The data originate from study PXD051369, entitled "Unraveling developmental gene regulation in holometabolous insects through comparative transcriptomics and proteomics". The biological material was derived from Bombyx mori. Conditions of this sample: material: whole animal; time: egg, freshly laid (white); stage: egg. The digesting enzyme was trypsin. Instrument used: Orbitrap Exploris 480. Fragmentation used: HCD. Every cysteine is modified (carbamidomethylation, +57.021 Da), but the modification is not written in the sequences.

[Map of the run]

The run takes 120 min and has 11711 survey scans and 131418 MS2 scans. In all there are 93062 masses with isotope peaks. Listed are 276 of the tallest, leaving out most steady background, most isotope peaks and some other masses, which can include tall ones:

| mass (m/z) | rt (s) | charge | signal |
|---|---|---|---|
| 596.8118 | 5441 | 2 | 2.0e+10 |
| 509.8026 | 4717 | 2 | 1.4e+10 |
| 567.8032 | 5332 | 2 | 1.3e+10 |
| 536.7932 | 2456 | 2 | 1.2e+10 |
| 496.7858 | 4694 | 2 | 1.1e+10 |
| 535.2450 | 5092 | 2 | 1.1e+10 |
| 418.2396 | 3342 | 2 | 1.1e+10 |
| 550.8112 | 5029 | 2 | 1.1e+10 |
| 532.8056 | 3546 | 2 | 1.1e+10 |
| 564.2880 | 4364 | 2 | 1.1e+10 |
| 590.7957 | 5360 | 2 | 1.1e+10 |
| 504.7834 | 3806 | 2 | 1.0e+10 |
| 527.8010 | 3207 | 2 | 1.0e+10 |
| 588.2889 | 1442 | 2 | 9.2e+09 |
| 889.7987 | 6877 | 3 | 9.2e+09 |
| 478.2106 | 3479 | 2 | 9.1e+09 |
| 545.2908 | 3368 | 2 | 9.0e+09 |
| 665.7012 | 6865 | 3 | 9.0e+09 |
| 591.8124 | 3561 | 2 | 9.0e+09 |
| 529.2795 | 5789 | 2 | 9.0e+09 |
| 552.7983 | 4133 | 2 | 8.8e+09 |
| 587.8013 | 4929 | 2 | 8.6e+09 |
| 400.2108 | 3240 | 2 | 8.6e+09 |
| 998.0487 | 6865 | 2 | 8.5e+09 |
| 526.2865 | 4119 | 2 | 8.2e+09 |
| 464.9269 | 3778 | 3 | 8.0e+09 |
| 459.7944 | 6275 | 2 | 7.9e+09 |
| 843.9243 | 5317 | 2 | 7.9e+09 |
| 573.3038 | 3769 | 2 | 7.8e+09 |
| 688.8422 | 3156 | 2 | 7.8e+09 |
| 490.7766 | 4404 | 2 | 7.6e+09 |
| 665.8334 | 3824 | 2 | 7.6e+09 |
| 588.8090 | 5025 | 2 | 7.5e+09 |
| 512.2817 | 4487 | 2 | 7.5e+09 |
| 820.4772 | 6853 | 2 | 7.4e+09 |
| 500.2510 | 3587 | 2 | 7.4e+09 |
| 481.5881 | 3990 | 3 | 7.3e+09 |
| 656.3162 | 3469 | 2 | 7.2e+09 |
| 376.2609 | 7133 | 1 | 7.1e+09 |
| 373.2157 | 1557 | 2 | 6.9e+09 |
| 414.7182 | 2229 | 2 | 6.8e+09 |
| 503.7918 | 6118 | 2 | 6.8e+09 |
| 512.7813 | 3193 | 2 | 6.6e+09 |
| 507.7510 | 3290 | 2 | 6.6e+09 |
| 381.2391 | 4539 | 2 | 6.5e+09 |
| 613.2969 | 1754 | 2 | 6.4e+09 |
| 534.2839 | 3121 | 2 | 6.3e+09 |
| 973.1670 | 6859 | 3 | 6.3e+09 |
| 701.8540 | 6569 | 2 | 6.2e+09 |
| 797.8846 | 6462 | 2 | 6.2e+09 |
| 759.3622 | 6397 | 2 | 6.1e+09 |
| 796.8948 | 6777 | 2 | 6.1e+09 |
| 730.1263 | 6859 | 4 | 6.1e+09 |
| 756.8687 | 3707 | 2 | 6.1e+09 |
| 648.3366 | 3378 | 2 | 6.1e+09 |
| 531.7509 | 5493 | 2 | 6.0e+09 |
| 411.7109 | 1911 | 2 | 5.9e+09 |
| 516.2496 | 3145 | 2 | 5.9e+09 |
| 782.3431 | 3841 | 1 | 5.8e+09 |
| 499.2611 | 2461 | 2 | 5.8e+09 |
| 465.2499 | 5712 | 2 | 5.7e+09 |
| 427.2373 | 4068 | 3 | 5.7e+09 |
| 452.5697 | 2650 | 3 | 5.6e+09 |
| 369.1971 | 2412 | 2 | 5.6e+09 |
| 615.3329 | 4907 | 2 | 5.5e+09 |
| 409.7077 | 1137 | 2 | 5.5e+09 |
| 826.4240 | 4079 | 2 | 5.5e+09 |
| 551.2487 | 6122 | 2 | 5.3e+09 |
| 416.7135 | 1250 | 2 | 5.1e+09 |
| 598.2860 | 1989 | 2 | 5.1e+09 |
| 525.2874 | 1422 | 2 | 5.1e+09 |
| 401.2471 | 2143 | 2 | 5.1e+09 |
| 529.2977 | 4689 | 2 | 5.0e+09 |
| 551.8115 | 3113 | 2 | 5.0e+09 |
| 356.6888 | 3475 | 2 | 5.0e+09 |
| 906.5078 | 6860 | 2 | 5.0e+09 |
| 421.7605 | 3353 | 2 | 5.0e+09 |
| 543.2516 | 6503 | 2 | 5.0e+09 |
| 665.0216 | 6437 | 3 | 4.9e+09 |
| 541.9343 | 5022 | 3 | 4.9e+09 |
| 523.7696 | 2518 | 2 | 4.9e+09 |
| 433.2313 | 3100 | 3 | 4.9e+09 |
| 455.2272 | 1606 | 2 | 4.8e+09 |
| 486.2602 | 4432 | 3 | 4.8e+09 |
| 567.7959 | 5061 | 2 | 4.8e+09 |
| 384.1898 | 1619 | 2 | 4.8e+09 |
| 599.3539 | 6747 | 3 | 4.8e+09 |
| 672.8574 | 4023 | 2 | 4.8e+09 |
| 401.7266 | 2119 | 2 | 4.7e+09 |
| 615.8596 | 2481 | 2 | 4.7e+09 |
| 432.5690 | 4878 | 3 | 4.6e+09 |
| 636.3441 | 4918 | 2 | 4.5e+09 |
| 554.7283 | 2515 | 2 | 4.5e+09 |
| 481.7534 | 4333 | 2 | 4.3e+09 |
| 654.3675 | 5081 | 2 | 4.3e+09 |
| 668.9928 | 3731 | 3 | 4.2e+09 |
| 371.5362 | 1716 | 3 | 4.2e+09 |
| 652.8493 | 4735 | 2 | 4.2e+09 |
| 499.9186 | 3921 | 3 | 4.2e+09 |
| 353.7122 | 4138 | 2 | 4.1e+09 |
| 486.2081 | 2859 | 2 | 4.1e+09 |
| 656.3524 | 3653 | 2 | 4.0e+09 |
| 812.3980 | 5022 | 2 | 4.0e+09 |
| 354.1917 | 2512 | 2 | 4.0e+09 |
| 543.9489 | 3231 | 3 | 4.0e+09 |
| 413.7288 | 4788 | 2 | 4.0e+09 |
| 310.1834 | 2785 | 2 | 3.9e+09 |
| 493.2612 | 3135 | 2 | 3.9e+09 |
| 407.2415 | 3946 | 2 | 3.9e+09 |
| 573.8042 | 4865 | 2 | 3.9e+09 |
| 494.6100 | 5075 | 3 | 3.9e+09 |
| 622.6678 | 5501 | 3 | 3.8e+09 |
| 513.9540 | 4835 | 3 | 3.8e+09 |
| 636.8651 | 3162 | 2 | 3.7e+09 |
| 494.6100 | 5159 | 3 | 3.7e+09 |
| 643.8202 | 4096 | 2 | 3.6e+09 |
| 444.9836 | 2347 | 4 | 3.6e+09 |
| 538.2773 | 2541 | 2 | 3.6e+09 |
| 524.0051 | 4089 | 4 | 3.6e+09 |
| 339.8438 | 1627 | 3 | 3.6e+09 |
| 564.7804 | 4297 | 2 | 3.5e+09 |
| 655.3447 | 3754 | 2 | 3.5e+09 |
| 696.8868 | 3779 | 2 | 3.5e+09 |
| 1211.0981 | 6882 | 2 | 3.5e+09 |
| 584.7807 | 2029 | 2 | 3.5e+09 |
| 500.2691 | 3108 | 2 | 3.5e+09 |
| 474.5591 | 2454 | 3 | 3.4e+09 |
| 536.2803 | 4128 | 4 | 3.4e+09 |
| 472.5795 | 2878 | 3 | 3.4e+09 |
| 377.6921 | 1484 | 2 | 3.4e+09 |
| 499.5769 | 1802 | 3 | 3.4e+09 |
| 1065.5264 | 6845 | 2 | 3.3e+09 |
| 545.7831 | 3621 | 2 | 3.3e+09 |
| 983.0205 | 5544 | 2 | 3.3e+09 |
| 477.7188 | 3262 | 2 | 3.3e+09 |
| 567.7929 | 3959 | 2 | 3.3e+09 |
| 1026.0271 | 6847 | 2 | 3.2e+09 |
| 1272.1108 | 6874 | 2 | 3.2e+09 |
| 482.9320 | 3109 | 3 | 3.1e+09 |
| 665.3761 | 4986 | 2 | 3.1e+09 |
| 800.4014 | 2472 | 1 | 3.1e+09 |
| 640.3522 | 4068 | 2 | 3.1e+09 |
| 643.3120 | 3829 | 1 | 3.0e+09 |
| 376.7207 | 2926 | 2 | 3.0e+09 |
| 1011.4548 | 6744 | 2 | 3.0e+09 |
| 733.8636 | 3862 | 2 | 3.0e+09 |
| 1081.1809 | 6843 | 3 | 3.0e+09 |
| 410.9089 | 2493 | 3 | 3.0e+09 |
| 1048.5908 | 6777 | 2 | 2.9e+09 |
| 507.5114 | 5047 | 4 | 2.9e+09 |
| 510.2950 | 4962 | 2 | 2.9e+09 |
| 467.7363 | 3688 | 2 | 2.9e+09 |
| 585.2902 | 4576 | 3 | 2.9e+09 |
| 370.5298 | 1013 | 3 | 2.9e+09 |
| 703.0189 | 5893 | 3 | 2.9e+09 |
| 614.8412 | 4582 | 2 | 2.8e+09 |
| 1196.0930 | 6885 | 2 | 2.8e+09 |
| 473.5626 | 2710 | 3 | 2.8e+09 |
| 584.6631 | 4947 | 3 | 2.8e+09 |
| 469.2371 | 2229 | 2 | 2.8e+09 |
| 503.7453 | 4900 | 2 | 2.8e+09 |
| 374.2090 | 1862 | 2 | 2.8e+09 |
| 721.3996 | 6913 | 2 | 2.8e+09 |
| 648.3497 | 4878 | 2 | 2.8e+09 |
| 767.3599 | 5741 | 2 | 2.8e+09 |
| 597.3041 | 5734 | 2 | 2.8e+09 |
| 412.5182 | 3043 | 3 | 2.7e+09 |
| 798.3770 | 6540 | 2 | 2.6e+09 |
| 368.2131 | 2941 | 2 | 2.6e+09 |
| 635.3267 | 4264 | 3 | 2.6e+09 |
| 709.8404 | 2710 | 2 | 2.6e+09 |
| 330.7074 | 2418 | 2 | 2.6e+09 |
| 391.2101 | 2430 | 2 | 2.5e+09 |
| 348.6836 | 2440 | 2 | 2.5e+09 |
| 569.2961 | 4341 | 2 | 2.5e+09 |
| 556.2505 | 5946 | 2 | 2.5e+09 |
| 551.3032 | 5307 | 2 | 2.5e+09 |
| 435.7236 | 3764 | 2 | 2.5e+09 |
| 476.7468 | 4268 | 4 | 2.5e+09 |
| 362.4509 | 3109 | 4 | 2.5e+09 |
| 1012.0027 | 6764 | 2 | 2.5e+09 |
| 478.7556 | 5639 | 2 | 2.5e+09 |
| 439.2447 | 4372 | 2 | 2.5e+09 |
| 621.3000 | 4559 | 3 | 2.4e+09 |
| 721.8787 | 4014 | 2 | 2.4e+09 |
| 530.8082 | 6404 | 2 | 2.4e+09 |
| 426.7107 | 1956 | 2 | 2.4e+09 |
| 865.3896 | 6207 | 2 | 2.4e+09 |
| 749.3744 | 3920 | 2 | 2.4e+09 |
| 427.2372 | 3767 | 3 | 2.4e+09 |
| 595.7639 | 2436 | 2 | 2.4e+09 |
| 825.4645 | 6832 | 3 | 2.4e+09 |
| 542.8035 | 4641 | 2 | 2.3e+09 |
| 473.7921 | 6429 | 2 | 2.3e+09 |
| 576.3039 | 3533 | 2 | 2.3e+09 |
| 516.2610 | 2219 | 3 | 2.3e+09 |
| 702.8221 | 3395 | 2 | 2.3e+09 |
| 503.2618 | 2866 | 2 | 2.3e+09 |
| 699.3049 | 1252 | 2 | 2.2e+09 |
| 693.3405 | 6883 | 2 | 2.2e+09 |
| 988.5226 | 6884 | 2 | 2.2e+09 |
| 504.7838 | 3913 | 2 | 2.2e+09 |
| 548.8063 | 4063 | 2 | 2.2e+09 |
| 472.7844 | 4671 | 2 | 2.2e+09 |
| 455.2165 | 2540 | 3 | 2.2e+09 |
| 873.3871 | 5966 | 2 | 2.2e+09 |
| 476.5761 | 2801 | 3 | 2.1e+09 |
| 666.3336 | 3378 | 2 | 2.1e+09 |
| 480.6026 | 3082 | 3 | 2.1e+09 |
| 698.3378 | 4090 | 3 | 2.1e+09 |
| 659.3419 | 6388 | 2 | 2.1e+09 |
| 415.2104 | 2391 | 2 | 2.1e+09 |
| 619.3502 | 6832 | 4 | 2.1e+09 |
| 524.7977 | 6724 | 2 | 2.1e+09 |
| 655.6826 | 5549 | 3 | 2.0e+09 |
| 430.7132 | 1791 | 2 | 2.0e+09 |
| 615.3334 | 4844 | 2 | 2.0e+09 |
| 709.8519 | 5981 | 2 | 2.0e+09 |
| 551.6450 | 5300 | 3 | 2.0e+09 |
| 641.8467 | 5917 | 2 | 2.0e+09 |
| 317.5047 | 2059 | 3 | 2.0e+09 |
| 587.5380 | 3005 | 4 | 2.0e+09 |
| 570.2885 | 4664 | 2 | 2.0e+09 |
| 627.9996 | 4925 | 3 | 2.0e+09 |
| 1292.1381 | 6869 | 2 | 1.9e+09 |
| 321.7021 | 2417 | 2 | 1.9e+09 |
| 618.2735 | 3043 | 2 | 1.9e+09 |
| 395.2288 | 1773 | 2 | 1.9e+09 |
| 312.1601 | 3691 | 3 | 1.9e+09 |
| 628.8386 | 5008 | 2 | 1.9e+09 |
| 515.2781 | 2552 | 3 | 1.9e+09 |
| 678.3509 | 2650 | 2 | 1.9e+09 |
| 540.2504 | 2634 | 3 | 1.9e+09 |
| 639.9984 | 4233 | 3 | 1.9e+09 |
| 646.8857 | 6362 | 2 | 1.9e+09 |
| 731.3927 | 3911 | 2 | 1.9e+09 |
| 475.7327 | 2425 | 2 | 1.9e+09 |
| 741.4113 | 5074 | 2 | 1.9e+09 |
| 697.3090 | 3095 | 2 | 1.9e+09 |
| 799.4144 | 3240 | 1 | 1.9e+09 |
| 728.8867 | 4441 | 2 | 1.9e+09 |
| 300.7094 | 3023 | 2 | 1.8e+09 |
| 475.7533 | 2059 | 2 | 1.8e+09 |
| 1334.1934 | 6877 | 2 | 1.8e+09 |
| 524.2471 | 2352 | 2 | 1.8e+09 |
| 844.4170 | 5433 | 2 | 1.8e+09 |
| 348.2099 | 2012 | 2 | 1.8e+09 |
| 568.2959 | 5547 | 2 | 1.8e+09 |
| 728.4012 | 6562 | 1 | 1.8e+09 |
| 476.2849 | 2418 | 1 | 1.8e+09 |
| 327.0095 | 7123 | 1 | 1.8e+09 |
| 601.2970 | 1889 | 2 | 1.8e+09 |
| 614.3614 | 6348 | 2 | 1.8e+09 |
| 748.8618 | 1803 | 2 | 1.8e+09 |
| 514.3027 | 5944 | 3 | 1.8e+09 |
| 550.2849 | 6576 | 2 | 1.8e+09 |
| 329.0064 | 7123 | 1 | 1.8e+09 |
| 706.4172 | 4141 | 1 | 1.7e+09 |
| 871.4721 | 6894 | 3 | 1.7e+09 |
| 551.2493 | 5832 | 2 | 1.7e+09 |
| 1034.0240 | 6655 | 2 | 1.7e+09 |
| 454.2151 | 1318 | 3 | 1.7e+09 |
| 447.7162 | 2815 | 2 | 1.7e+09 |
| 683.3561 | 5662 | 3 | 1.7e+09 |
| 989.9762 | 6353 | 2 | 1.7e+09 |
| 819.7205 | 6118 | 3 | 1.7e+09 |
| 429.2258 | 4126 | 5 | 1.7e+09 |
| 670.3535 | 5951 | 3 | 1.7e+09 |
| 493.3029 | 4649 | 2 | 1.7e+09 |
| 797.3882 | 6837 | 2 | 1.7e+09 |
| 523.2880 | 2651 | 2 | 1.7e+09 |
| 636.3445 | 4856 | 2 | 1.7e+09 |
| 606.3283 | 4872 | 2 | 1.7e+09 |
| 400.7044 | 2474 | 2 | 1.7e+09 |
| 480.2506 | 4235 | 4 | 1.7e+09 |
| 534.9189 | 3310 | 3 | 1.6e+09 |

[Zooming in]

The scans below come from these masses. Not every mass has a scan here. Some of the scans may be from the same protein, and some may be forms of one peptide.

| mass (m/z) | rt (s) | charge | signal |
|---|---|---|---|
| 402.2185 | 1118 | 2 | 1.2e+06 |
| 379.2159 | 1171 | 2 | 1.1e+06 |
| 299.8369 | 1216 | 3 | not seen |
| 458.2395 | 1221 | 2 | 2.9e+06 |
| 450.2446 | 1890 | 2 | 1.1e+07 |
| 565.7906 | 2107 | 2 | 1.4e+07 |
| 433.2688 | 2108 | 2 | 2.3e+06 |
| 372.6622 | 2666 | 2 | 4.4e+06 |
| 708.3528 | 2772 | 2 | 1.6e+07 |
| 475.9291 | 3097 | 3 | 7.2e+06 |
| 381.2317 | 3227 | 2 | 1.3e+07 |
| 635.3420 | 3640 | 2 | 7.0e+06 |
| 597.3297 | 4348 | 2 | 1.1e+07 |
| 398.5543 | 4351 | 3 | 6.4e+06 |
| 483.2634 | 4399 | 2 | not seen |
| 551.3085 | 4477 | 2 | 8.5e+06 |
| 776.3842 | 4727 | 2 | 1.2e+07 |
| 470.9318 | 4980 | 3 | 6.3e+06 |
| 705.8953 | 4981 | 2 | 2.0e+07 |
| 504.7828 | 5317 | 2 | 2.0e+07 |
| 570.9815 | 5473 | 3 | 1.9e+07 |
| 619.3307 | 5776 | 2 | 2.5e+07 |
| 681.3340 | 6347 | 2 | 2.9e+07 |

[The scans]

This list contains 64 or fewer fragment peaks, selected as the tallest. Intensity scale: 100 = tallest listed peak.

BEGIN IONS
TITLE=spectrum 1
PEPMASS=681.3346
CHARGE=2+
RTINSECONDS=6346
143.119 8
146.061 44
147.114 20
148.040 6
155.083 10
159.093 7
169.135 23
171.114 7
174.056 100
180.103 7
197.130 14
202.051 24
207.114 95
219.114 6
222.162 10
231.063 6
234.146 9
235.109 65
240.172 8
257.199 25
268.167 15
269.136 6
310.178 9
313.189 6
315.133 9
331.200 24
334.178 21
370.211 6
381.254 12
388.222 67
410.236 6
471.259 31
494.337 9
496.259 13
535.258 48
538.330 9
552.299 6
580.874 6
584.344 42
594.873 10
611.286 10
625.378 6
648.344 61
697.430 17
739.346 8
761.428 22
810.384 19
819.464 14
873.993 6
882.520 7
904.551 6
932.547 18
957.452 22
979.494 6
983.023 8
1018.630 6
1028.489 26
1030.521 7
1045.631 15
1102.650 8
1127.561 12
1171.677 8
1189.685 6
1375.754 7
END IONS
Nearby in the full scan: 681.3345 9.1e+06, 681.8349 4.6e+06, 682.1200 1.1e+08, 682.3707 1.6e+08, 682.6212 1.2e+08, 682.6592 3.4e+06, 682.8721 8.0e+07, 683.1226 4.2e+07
Best match: SFVAFAQDWYK (99%)
Source protein: RNase H type-1 domain-containing protein (A0A8R2QTS7)
Annotation: 147.114 = y1, 159.093 = immonium W, 207.114 = a2, 235.109 = b2, 310.178 = y2, 315.133 = int(AQD), 334.178 = b3, 496.259 = y3, 611.286 = y4, 739.346 = y5, 810.384 = y6, 957.452 = y7, 1028.489 = y8, 1127.561 = y9

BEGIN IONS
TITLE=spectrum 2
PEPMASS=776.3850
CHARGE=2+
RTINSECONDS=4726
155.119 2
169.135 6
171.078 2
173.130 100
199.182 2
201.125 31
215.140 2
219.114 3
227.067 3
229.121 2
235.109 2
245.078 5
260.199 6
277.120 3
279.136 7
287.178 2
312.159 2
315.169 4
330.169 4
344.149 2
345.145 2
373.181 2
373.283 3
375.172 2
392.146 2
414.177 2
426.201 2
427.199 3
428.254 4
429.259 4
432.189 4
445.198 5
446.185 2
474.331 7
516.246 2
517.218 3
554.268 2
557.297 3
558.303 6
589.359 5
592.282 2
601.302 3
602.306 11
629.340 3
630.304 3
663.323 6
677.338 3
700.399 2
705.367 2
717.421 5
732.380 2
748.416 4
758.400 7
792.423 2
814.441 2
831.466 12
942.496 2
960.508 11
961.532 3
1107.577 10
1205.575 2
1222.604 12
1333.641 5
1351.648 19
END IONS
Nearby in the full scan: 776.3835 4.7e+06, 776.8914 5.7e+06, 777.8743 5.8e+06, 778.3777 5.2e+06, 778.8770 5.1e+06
Best match: TVEDFENQDTLLK (99%)
Source protein: PX domain-containing protein (A0A8R2DNT8)
Annotation: 173.130 = a2, 201.125 = b2, 215.140 = int(TL), 227.067 = int(ED-18), 229.121 = int(VE), 245.078 = int(ED), 260.199 = y2, 277.120 = int(FE), 312.159 = b3-18, 330.169 = b3, 344.149 = int(VED), 345.145 = int(QDT), 373.283 = y3, 392.146 = int(EDF), 445.198 = b4, 474.331 = y4, 589.359 = y5, 700.399 = y6-17, 717.421 = y6, 814.441 = y7-17, 831.466 = y7, 942.496 = y8-18, 960.508 = y8, 1107.577 = y9, 1205.575 = y10-17, 1222.604 = y10, 1333.641 = y11-18, 1351.648 = y11

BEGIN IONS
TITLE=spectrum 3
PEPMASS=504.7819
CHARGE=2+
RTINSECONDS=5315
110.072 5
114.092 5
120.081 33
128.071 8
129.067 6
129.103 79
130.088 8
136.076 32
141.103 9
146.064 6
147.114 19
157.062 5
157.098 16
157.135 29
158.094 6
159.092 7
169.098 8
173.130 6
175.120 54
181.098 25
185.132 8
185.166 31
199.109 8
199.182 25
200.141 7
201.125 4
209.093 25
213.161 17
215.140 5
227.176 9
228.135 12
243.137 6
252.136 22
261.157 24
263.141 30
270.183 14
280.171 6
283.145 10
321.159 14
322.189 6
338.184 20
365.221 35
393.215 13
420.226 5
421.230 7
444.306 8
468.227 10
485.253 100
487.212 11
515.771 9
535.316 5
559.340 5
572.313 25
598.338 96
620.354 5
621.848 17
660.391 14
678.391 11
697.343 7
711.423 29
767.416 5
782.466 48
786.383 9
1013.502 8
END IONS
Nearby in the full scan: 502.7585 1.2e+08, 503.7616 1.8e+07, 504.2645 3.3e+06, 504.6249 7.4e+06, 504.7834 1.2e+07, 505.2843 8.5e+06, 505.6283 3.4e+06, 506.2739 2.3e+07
Best match: EPALIFYR (99%)
Source protein: RNase H type-1 domain-containing protein (A0A8R2QTS7)
Annotation: 120.081 = immonium F, 136.076 = immonium Y, 141.103 = int(PA-28), 158.094 = y1-17, 169.098 = int(PA), 175.120 = y1, 199.109 = a2, 199.182 = int(LI-28), 209.093 = b2-18, 227.176 = int(LI), 321.159 = y2-17, 338.184 = y2, 393.215 = b4-18, 468.227 = y3-17, 485.253 = y3, 598.338 = y4, 711.423 = y5, 782.466 = y6

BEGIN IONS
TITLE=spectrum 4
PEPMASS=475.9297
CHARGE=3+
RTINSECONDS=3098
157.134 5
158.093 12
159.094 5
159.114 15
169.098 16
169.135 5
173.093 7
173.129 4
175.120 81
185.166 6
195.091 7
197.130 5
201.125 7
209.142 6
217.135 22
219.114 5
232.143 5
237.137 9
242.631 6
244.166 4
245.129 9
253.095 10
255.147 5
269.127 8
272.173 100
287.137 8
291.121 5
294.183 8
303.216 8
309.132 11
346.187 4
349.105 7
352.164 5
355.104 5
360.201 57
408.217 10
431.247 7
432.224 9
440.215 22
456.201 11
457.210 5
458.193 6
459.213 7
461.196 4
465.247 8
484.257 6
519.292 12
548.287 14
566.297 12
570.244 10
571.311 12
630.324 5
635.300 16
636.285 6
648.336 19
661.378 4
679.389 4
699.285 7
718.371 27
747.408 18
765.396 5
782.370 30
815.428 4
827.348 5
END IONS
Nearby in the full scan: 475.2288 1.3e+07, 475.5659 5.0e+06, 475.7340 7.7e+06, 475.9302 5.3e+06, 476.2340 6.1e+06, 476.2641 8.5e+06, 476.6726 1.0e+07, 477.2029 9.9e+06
Best match: HVDITIVESEKR (99%)
Source protein: PX domain-containing protein (A0A8R2DNT8)
Annotation: 158.093 = y1-17, 175.120 = y1, 209.142 = a2, 237.137 = b2, 303.216 = y2, 352.164 = b3, 465.247 = b4, 519.292 = y4, 548.287 = b5-18, 566.297 = b5, 630.324 = y5-18, 648.336 = y5, 661.378 = b6-18, 679.389 = b6, 747.408 = y6

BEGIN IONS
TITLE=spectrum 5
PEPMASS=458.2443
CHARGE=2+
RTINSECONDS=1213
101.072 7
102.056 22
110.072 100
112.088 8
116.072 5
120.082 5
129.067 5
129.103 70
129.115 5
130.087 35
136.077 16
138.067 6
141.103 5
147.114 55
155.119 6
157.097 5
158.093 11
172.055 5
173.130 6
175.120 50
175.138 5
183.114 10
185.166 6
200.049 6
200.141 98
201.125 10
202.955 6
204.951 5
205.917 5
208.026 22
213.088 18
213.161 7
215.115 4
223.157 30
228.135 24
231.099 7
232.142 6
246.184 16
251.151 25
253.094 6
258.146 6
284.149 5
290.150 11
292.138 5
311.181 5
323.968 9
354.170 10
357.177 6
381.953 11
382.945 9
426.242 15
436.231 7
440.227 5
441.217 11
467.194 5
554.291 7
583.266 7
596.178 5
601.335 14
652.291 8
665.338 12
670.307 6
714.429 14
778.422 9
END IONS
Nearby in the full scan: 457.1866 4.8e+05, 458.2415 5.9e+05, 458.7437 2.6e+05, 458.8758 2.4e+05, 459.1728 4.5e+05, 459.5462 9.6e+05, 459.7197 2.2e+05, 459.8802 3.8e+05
Best match: HLNAM[Oxidation]SVK (99%)
Source protein: RNase H type-1 domain-containing protein (A0A8R2QTS7)
Annotation: 110.072 = immonium H, 129.103 = y1-18, 130.087 = y1-17, 147.114 = y1, 223.157 = a2, 246.184 = y2, 251.151 = b2, 292.138 = b5^2, 426.242 = parent-64^2, 436.231 = b4, 583.266 = b5, 601.335 = y6-64, 652.291 = b6-18, 665.338 = y6, 670.307 = b6, 778.422 = y7

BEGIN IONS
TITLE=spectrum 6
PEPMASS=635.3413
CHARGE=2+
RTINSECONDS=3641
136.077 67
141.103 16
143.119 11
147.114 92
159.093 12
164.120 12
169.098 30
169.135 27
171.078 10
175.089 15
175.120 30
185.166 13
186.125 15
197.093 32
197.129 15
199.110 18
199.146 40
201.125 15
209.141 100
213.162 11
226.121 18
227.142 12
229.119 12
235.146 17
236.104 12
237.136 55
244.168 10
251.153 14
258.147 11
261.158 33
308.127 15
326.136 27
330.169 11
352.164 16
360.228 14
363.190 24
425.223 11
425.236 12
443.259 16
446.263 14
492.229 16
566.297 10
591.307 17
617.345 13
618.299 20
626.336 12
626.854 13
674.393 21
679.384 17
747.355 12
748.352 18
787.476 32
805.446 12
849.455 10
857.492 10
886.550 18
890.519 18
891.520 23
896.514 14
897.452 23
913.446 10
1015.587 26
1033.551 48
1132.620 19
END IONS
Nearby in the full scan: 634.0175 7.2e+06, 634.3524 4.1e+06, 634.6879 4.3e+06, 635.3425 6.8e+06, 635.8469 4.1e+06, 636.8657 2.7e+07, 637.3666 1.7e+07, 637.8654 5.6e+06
Relative to scan 4, this peptide measures about 156.10 Da lighter. Recurring here: scan 4's b2, b3, b5 and b6. Shifted by that mass: that scan's y2 to 147.114 (y1 here), y4 to 363.190 (y3 here), y5 to 492.229 (y4 here), y6 to 591.307 (y5 here).
Best match: HVDITIVESEK (99%)
Source protein: PX domain-containing protein (A0A8R2DNT8)
Annotation: 147.114 = y1, 209.141 = a2, 237.136 = b2, 258.147 = y2-18, 330.169 = int(DIT), 352.164 = b3, 363.190 = y3, 492.229 = y4, 566.297 = b5, 591.307 = y5, 626.336 = parent-18^2, 679.384 = b6, 1033.551 = y9, 1132.620 = y10

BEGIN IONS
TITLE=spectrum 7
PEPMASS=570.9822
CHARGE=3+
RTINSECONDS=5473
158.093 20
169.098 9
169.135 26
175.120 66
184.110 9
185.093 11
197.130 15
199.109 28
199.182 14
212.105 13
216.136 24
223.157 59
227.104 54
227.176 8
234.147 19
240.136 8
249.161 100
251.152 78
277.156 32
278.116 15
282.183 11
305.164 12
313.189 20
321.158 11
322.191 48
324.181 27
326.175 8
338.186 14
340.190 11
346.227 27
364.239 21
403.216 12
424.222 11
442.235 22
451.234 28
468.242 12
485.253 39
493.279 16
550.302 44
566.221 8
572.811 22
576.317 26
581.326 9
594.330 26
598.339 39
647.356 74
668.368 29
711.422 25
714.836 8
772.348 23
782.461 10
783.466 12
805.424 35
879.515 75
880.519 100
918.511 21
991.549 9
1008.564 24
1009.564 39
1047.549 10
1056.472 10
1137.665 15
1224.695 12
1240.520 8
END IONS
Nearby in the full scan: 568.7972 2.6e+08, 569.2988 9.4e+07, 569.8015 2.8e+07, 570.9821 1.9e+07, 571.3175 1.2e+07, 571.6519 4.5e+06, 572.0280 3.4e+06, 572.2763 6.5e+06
Relative to scan 3, the neutral mass is about 702.38 Da heavier. Recurring here: scan 3's y1, y2, y3, y4, y5 and y6.
Best match: LYNPSKEPALIFYR (99%)
Source protein: RNase H type-1 domain-containing protein (A0A8R2QTS7)
Annotation: 158.093 = y1-17, 175.120 = y1, 249.161 = a2, 277.156 = b2, 282.183 = int(PAL), 313.189 = int(PSK), 321.158 = y2-17, 338.186 = y2, 442.235 = int(PSKE), 485.253 = y3, 598.339 = y4, 711.422 = y5, 782.461 = y6, 879.515 = y7, 1008.564 = y8

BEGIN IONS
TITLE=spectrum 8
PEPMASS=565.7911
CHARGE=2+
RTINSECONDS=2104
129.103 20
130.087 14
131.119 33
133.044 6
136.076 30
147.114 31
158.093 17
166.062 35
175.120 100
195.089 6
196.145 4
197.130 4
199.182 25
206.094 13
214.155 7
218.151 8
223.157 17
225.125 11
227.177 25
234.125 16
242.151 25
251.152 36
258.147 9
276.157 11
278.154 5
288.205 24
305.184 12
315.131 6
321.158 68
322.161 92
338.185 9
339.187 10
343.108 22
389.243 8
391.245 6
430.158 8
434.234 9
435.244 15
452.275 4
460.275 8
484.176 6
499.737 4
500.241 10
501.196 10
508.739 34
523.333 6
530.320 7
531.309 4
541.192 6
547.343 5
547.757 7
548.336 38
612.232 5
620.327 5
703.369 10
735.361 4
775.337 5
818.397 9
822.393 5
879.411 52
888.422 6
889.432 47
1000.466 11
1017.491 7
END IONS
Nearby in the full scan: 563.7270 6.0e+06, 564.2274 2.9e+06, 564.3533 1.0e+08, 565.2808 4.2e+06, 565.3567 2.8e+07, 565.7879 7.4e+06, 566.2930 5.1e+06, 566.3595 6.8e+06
Best match: IQADNEAIEK (99%)
Source protein: PX domain-containing protein (A0A8R2DNT8)
Annotation: 129.103 = y1-18, 130.087 = y1-17, 147.114 = y1, 214.155 = a2, 225.125 = b2-17, 242.151 = b2, 258.147 = y2-18, 276.157 = y2, 389.243 = y3, 460.275 = y4, 500.241 = y9-18^2, 703.369 = y6, 818.397 = y7, 889.432 = y8, 1000.466 = y9-17, 1017.491 = y9

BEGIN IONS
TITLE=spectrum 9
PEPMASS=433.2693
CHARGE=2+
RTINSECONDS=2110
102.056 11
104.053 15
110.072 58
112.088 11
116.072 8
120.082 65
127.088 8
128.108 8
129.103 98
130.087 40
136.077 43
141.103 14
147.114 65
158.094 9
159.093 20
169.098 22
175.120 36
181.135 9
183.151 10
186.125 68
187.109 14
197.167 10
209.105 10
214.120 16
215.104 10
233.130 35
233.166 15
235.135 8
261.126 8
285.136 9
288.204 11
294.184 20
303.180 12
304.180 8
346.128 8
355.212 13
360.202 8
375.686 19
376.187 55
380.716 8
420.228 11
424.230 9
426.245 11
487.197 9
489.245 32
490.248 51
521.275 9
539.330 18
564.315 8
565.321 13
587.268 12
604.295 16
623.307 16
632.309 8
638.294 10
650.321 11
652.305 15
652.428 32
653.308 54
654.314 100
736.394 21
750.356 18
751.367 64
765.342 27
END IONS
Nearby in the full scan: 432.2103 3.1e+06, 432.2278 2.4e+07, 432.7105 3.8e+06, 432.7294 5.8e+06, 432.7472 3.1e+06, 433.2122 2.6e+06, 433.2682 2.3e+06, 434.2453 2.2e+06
Best match: NVLIAHAK (90%); or NVLLAHAK (5%)
Mass alone cannot separate the I and L versions.
Source protein: Cytosolic beta-glucosidase (A0A8R2R4L7)
Annotation, taking the likeliest candidate: 110.072 = immonium H, 129.103 = y1-18, 130.087 = y1-17, 147.114 = y1, 186.125 = a2, 214.120 = b2, 355.212 = y3, 426.245 = y4, 539.330 = y5

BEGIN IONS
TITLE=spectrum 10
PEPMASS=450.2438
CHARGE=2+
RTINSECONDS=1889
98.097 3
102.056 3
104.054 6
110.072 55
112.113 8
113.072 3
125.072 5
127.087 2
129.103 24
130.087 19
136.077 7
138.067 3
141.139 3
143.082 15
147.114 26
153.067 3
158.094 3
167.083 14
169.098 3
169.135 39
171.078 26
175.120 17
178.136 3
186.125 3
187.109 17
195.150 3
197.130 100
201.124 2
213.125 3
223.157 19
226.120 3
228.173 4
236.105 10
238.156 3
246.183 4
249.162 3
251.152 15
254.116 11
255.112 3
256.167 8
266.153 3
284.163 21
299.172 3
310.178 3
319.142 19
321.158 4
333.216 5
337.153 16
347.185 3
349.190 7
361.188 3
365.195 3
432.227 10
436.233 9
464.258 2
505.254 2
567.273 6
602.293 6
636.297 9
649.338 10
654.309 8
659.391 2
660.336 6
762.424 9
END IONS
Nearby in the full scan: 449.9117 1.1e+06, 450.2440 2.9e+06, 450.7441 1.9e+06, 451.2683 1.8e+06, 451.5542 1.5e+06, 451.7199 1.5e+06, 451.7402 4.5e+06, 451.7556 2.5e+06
Relative to scan 5, this peptide measures about 16.00 Da lighter. Shared peaks include scan 5's b2, b4, y1 and y2. Shifted by that mass: that scan's b5 to 567.273, b6 to 654.309, y6 to 649.338, y7 to 762.424.
Best match: HLNAMSVK (99%)
Source protein: RNase H type-1 domain-containing protein (A0A8R2QTS7)
Annotation: 104.054 = immonium M, 110.072 = immonium H, 129.103 = y1-18, 130.087 = y1-17, 147.114 = y1, 223.157 = a2, 228.173 = y2-18, 246.183 = y2, 251.152 = b2, 299.172 = int(LNA), 319.142 = b6-17^2, 333.216 = y3, 347.185 = b3-18, 365.195 = b3, 436.233 = b4, 464.258 = y4, 567.273 = b5, 636.297 = b6-18, 649.338 = y6, 654.309 = b6, 762.424 = y7

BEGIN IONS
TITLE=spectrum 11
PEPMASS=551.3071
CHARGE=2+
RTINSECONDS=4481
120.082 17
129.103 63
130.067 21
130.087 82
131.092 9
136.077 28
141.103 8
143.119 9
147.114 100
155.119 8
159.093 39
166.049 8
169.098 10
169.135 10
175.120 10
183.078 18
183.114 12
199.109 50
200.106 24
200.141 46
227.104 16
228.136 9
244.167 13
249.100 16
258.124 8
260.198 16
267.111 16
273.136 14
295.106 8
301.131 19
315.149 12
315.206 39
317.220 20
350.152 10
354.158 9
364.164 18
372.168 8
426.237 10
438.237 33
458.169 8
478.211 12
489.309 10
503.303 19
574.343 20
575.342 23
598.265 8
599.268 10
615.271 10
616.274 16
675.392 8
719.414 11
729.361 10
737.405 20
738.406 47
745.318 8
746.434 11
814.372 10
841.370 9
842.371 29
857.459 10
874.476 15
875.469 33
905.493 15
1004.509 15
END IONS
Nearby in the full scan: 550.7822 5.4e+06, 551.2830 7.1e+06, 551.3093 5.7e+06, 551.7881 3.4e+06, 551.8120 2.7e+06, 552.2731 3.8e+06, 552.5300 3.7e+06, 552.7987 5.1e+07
Best match: NLQAWTQIK (99%)
Source protein: PX domain-containing protein (A0A8R2DNT8)
Annotation: 129.103 = y1-18, 130.087 = y1-17, 131.092 = y1-17 M+1, 147.114 = y1, 159.093 = immonium W, 200.141 = a2, 228.136 = b2, 260.198 = y2, 489.309 = y4, 675.392 = y5, 746.434 = y6, 857.459 = y7-17, 874.476 = y7

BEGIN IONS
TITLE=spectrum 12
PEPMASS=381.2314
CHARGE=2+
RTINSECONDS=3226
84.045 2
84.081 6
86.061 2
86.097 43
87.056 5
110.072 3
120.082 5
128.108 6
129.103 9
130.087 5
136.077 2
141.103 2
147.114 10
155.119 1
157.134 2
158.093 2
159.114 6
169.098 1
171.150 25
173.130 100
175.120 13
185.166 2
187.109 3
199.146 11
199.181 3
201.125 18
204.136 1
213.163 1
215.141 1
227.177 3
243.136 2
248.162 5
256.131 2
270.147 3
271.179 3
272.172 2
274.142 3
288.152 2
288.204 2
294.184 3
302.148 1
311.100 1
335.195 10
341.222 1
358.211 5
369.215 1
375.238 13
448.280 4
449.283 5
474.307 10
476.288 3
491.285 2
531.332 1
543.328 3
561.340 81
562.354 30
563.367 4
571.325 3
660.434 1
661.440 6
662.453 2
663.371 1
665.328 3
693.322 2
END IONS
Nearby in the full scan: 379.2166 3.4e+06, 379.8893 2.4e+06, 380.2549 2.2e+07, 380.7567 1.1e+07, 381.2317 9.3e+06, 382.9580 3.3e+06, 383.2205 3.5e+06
Best match: SLSVSIR (85%); or none of these (15%)
Source protein: PX domain-containing protein (A0A8R2DNT8)
Annotation: 86.097 = immonium L/I, 158.093 = y1-17, 159.114 = int(SV-28), 169.098 = int(SV-18), 173.130 = a2, 175.120 = y1, 187.109 = int(SV), 201.125 = b2, 256.131 = int(SVS-18), 270.147 = b3-18, 271.179 = y2-17, 272.172 = y5-18^2, 274.142 = int(SVS), 288.204 = y2, 358.211 = y3-17, 369.215 = b4-18, 375.238 = y3, 474.307 = y4, 543.328 = y5-18, 561.340 = y5

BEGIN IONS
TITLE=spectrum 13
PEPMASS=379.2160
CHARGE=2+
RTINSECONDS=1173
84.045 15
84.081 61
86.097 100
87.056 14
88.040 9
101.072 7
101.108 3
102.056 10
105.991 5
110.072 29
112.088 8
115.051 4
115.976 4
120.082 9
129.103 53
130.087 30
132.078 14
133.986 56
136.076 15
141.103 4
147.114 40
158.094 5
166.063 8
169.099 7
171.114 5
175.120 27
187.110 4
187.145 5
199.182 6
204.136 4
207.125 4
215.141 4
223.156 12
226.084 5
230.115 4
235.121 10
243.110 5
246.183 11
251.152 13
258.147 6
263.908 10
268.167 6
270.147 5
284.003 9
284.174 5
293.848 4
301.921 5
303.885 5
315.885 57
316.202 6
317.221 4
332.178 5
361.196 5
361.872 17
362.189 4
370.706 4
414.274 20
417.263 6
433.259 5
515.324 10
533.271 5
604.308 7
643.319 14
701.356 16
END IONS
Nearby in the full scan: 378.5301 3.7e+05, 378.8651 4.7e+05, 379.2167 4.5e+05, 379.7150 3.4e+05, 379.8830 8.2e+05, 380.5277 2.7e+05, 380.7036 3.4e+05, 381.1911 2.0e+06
Best match: NQTPAVK (85%); or none of these (15%)
Source protein: RNase H type-1 domain-containing protein (A0A8R2QTS7)
Annotation: 84.045 = immonium Q-17, 84.081 = immonium K-17, 87.056 = a1, 101.072 = immonium Q, 101.108 = immonium K, 129.103 = y1-18, 130.087 = y1-17, 147.114 = y1, 226.084 = b2-17, 243.110 = b2, 246.183 = y2, 317.221 = y3, 370.706 = parent-17^2, 414.274 = y4, 515.324 = y5

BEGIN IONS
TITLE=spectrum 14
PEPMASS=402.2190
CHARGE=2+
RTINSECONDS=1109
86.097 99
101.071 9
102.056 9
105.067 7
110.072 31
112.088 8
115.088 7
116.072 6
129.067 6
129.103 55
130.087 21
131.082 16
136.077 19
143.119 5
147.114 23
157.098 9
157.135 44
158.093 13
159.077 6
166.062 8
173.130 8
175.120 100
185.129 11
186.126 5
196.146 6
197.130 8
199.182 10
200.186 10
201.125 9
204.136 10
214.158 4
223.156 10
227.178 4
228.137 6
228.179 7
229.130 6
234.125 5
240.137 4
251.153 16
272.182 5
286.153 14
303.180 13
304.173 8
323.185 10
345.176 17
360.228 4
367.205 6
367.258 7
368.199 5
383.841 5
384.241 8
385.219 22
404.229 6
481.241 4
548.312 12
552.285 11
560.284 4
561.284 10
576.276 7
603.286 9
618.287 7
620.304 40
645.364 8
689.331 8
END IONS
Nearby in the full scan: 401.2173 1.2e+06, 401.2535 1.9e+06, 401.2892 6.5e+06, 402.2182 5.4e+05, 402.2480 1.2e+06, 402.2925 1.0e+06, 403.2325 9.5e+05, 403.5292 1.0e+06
Best match: LHANYGK as its M+1 isotope (98%)
Source protein: PX domain-containing protein (A0A8R2DNT8)
Annotation: 86.097 = immonium L/I, 110.072 = immonium H, 129.103 = y1-18, 130.087 = y1-17, 136.077 = immonium Y, 147.114 = y1, 186.126 = y2-18, 204.136 = y2, 223.156 = a2, 251.153 = b2, 304.173 = b3-18, 345.176 = y6^2, 367.205 = y3, 481.241 = y4, 552.285 = y5, 689.331 = y6

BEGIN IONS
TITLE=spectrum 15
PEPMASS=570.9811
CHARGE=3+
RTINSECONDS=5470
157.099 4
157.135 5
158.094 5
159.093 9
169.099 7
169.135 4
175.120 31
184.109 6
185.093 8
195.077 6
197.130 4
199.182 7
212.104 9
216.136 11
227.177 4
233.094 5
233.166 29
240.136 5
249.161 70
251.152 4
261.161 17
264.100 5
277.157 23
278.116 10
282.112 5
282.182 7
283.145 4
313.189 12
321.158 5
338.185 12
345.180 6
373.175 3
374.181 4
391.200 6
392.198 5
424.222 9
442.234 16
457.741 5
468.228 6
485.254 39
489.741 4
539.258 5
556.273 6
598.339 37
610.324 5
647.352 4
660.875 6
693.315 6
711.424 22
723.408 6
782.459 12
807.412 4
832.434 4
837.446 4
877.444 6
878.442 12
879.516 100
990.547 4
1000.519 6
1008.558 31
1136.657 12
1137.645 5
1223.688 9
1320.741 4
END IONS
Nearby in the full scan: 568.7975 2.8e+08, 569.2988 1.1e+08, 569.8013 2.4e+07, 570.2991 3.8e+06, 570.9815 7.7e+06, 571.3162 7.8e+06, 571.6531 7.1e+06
The same precursor as scan 7 and at about the same time. Recurring here: that scan's y1, y2, y3, y4, y5, y6, y7 and y8.
Best match: LYNPSKEPALIFYR (99%)
Source protein: RNase H type-1 domain-containing protein (A0A8R2QTS7)
Annotation: 157.099 = int(PS-28), 158.094 = y1-17, 169.099 = int(PA), 175.120 = y1, 184.109 = int(NP-28), 185.093 = int(PS), 199.182 = int(LI-28), 212.104 = int(NP), 216.136 = int(SK), 227.177 = int(LI), 233.166 = int(IF-28), 249.161 = a2, 261.161 = int(IF), 277.157 = b2, 278.116 = int(YN), 282.182 = int(PAL), 313.189 = int(PSK), 321.158 = y2-17, 338.185 = y2, 345.180 = int(SKE), 391.200 = b3, 442.234 = int(PSKE), 468.228 = y3-17, 485.254 = y3, 598.339 = y4, 610.324 = int(PSKEPA), 660.875 = y11^2, 711.424 = y5, 782.459 = y6, 832.434 = b7, 879.516 = y7, 990.547 = y8-18, 1000.519 = b9, 1008.558 = y8, 1136.657 = y9, 1223.688 = y10, 1320.741 = y11

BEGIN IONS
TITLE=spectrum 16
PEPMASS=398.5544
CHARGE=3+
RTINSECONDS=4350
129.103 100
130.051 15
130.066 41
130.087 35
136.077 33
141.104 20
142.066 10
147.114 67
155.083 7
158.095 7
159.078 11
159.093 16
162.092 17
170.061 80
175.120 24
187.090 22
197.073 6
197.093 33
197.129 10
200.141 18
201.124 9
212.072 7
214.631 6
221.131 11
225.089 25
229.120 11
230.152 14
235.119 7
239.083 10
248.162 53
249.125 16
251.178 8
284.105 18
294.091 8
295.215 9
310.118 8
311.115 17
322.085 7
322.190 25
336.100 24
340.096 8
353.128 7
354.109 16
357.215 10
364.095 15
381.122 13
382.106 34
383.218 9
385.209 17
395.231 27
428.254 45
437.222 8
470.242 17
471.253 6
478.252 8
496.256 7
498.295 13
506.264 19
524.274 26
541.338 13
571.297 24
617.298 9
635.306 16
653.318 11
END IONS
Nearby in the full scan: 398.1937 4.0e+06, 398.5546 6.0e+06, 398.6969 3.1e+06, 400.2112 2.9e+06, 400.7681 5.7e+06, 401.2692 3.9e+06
Best match: AKLDLEEFTK (99%)
Source protein: PX domain-containing protein (A0A8R2DNT8)
Annotation: 129.103 = y1-18, 130.087 = y1-17, 147.114 = y1, 200.141 = b2, 214.631 = b4^2, 230.152 = y2-18, 248.162 = y2, 295.215 = b3-18, 357.215 = int(KLD), 395.231 = y3, 428.254 = b4, 506.264 = y4-18, 524.274 = y4, 541.338 = b5, 635.306 = y5-18, 653.318 = y5

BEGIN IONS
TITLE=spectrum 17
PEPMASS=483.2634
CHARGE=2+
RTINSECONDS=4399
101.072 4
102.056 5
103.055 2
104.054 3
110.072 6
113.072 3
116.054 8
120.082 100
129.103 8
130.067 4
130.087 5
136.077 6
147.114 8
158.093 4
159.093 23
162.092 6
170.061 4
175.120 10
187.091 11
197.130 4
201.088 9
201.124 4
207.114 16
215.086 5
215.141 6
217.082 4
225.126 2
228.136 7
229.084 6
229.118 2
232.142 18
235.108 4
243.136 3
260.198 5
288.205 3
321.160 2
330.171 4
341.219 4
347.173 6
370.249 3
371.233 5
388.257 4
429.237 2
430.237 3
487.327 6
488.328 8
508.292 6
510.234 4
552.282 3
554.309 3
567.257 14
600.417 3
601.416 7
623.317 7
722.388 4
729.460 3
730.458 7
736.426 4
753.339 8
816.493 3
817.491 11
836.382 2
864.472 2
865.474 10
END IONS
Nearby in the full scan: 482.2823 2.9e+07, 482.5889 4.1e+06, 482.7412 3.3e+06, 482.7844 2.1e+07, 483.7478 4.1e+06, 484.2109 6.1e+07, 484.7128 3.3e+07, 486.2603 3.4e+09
Best match: ELGLDVYR as its M+1 isotope (20%); or TLESRFGR (5%); or none of these (75%)
The fragments do not clearly separate these candidates.
Source protein: Cytosolic beta-glucosidase (A0A8R2R4L7), if the peptide is right
Annotation, taking the likeliest candidate: 102.056 = a1, 136.077 = immonium Y, 158.093 = y1-17, 175.120 = y1, 215.141 = a2, 225.126 = b2-18, 243.136 = b2, 321.160 = y2-17, 552.282 = y4, 722.388 = y6

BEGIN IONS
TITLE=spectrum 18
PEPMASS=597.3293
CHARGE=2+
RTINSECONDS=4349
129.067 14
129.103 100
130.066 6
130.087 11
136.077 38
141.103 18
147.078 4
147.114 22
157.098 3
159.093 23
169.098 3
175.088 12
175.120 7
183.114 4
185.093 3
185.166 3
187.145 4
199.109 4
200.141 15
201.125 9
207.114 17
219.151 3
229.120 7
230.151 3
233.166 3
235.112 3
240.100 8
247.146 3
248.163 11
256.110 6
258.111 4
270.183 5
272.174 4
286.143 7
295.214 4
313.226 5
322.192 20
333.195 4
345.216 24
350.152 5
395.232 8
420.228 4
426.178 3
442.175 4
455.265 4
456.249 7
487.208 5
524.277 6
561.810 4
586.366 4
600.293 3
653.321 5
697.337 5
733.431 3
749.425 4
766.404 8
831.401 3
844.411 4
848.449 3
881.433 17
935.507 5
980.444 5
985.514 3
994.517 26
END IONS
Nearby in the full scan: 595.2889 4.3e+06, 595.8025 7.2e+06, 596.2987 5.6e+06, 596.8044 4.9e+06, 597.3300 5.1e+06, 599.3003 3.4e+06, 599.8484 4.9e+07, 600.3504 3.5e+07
Same neutral mass as scan 16, in a different charge state and at about the same time. Recurring here: that scan's b2, y1, y2, y3, y4 and y5.
Best match: AKLDLEEFTK (99%)
Source protein: PX domain-containing protein (A0A8R2DNT8)
Annotation: 129.103 = y1-18, 130.087 = y1-17, 147.114 = y1, 183.114 = b2-17, 200.141 = b2, 230.151 = y2-18, 248.163 = y2, 295.214 = b3-18, 313.226 = b3, 395.232 = y3, 487.208 = int(DLEE), 524.277 = y4, 561.810 = y9^2, 653.321 = y5, 766.404 = y6, 881.433 = y7, 994.517 = y8

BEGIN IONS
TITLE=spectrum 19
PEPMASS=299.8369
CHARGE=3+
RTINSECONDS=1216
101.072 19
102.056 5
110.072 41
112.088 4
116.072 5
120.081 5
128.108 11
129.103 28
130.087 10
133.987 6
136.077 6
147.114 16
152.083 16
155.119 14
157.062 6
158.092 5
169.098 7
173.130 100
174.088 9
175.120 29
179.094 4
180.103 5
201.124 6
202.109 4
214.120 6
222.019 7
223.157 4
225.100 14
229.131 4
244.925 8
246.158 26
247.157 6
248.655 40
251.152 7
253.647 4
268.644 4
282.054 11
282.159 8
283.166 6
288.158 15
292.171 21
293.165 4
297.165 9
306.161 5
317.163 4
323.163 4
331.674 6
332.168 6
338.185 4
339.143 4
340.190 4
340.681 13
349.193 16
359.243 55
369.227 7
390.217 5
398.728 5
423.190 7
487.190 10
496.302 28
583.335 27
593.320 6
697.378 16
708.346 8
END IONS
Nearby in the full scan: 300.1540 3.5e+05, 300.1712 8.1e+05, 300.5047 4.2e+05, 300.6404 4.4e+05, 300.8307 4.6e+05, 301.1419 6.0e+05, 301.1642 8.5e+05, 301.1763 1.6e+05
Best match: TVNSHLAR (99%)
Source protein: RNase H type-1 domain-containing protein (A0A8R2QTS7)
Annotation: 110.072 = immonium H, 112.088 = immonium R-17, 158.092 = y1-17, 173.130 = a2, 175.120 = y1, 201.124 = b2, 214.120 = int(VN), 223.157 = int(HL-28), 225.100 = int(SH), 229.131 = y2-17, 246.158 = y2, 248.655 = y4^2, 251.152 = int(HL), 283.166 = y5-18^2, 292.171 = y5^2, 338.185 = int(SHL), 339.143 = int(NSH), 340.190 = y6-18^2, 340.681 = y6-17^2, 349.193 = y6^2, 359.243 = y3, 390.217 = y7-17^2, 398.728 = y7^2, 496.302 = y4, 583.335 = y5, 697.378 = y6

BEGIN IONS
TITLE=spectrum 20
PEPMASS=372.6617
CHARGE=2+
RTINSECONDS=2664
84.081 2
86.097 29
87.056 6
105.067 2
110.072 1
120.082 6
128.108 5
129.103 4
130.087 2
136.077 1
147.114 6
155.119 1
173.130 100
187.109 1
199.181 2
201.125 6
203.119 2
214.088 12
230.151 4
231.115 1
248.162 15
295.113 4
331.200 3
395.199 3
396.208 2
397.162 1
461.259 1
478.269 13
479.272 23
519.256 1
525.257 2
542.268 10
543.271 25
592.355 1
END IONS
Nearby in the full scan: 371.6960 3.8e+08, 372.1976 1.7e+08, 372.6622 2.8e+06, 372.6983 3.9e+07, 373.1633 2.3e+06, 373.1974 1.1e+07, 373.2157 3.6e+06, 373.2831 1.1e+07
Best match: none found

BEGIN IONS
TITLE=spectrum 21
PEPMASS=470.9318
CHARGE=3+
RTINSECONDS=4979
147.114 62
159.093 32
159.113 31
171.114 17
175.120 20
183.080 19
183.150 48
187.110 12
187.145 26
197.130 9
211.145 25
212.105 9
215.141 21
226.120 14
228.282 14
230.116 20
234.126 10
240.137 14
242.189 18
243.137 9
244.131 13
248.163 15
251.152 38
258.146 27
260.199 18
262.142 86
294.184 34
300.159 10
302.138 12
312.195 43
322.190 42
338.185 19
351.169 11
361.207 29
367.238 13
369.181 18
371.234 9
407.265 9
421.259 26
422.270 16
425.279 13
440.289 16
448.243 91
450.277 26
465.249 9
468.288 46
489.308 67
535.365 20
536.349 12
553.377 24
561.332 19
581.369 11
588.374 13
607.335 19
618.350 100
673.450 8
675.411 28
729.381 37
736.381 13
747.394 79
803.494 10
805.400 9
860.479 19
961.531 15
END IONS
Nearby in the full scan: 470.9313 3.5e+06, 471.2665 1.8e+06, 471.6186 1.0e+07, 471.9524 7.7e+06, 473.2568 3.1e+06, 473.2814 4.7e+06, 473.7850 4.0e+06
Best match: LHAVWESVGATLK (99%)
Source protein: RNase H type-1 domain-containing protein (A0A8R2QTS7)
Annotation: 147.114 = y1, 159.093 = immonium W, 212.105 = int(GAT-18), 226.120 = int(SVG-18), 230.116 = int(GAT), 242.189 = y2-18, 244.131 = int(SVG), 251.152 = b2, 260.199 = y2, 322.190 = b3, 421.259 = b4, 489.308 = y5, 588.374 = y6, 607.335 = b5, 675.411 = y7, 736.381 = b6, 805.400 = b7-18

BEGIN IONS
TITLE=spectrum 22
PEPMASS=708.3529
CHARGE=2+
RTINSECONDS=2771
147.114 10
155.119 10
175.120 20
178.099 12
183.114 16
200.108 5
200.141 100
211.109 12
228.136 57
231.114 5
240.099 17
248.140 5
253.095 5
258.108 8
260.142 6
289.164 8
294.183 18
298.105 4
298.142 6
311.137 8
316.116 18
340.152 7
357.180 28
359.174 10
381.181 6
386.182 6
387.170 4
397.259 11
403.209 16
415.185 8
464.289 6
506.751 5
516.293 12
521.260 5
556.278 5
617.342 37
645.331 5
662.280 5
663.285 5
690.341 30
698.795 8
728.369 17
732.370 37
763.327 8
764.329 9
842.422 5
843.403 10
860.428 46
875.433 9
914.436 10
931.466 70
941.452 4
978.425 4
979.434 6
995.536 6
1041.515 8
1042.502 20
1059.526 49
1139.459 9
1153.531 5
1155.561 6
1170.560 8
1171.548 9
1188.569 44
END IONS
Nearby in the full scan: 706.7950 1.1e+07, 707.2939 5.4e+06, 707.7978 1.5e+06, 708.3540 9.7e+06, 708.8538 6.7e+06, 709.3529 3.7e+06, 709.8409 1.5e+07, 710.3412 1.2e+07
Best match: NLEQAQDTLNNR (99%)
Source protein: PX domain-containing protein (A0A8R2DNT8)
Annotation: 175.120 = y1, 200.141 = a2, 211.109 = b2-17, 228.136 = b2, 240.099 = int(EQ-18), 258.108 = int(EQ), 289.164 = y2, 340.152 = b3-17, 357.180 = b3, 386.182 = y3-17, 403.209 = y3, 516.293 = y4, 521.260 = y9-18^2, 556.278 = b5, 617.342 = y5, 732.370 = y6, 842.422 = y7-18, 843.403 = y7-17, 860.428 = y7, 914.436 = y8-17, 931.466 = y8, 1041.515 = y9-18, 1042.502 = y9-17, 1059.526 = y9, 1170.560 = y10-18, 1171.548 = y10-17, 1188.569 = y10

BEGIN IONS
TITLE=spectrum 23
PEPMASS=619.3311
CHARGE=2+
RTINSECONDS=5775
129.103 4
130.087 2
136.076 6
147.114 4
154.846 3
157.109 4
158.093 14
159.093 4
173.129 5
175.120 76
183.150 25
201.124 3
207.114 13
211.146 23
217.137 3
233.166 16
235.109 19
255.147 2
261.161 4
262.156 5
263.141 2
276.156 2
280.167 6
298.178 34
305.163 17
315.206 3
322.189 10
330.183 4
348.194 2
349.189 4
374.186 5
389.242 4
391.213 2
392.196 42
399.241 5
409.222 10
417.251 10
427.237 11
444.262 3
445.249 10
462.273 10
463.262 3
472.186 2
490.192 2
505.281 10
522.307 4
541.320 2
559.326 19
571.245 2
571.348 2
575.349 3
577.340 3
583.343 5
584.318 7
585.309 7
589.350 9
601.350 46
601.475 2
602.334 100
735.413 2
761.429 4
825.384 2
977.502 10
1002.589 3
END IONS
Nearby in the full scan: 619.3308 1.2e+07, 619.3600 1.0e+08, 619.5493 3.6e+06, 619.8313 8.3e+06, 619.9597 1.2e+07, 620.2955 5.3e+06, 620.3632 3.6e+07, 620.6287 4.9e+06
Best match: LFSEWSVIEK (90%)
Source protein: PX domain-containing protein (A0A8R2DNT8)
Annotation: 129.103 = y1-18, 130.087 = y1-17, 147.114 = y1, 159.093 = immonium W, 233.166 = a2, 261.161 = b2, 276.156 = y2, 330.183 = b3-18, 348.194 = b3, 389.242 = y3, 575.349 = y5, 761.429 = y6, 977.502 = y8

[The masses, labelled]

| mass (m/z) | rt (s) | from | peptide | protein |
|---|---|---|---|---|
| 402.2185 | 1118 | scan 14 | LHANYGK as its M+1 isotope | PX domain-containing protein (A0A8R2DNT8) |
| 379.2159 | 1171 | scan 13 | NQTPAVK | RNase H type-1 domain-containing protein (A0A8R2QTS7) |
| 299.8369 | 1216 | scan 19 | TVNSHLAR | RNase H type-1 domain-containing protein (A0A8R2QTS7) |
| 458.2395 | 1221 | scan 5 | HLNAM[Oxidation]SVK | RNase H type-1 domain-containing protein (A0A8R2QTS7) |
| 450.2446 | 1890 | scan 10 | HLNAMSVK | RNase H type-1 domain-containing protein (A0A8R2QTS7) |
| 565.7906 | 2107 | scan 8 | IQADNEAIEK | PX domain-containing protein (A0A8R2DNT8) |
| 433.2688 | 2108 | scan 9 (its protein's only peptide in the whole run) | NVLIAHAK | Cytosolic beta-glucosidase (A0A8R2R4L7) (rests on one peptide) |
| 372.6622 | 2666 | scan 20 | unknown | - |
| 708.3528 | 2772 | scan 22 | NLEQAQDTLNNR | PX domain-containing protein (A0A8R2DNT8) |
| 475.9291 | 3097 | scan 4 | HVDITIVESEKR | PX domain-containing protein (A0A8R2DNT8) |
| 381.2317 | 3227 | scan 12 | SLSVSIR | PX domain-containing protein (A0A8R2DNT8) |
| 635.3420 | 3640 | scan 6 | HVDITIVESEK | PX domain-containing protein (A0A8R2DNT8) |
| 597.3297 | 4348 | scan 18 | AKLDLEEFTK | PX domain-containing protein (A0A8R2DNT8) |
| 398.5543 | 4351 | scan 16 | AKLDLEEFTK | PX domain-containing protein (A0A8R2DNT8) |
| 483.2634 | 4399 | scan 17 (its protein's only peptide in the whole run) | ELGLDVYR as its M+1 isotope (only a guess) | Cytosolic beta-glucosidase (A0A8R2R4L7), if the peptide is right (rests on one peptide) |
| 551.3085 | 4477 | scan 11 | NLQAWTQIK | PX domain-containing protein (A0A8R2DNT8) |
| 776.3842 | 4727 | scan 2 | TVEDFENQDTLLK | PX domain-containing protein (A0A8R2DNT8) |
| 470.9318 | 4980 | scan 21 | LHAVWESVGATLK | RNase H type-1 domain-containing protein (A0A8R2QTS7) |
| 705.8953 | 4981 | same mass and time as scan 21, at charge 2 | LHAVWESVGATLK | RNase H type-1 domain-containing protein (A0A8R2QTS7) |
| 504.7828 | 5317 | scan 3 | EPALIFYR | RNase H type-1 domain-containing protein (A0A8R2QTS7) |
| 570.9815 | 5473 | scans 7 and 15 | LYNPSKEPALIFYR | RNase H type-1 domain-containing protein (A0A8R2QTS7) |
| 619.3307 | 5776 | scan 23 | LFSEWSVIEK | PX domain-containing protein (A0A8R2DNT8) |
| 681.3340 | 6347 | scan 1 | SFVAFAQDWYK | RNase H type-1 domain-containing protein (A0A8R2QTS7) |

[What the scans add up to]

- Scans 1, 3, 5, 7, 10, 13, 15, 19 and 21: 7 peptides of RNase H type-1 domain-containing protein (A0A8R2QTS7). These scans cover residues 525-554, 577-583, 620-632 and 681-691 of its 771 residues.
- Scans 2, 4, 6, 8, 11, 12, 14, 16, 18, 22 and 23: 10 peptides of PX domain-containing protein (A0A8R2DNT8). These scans cover residues 19-43, 179-185, 227-243, 300-311, 350-369 and 404-412 of its 419 residues.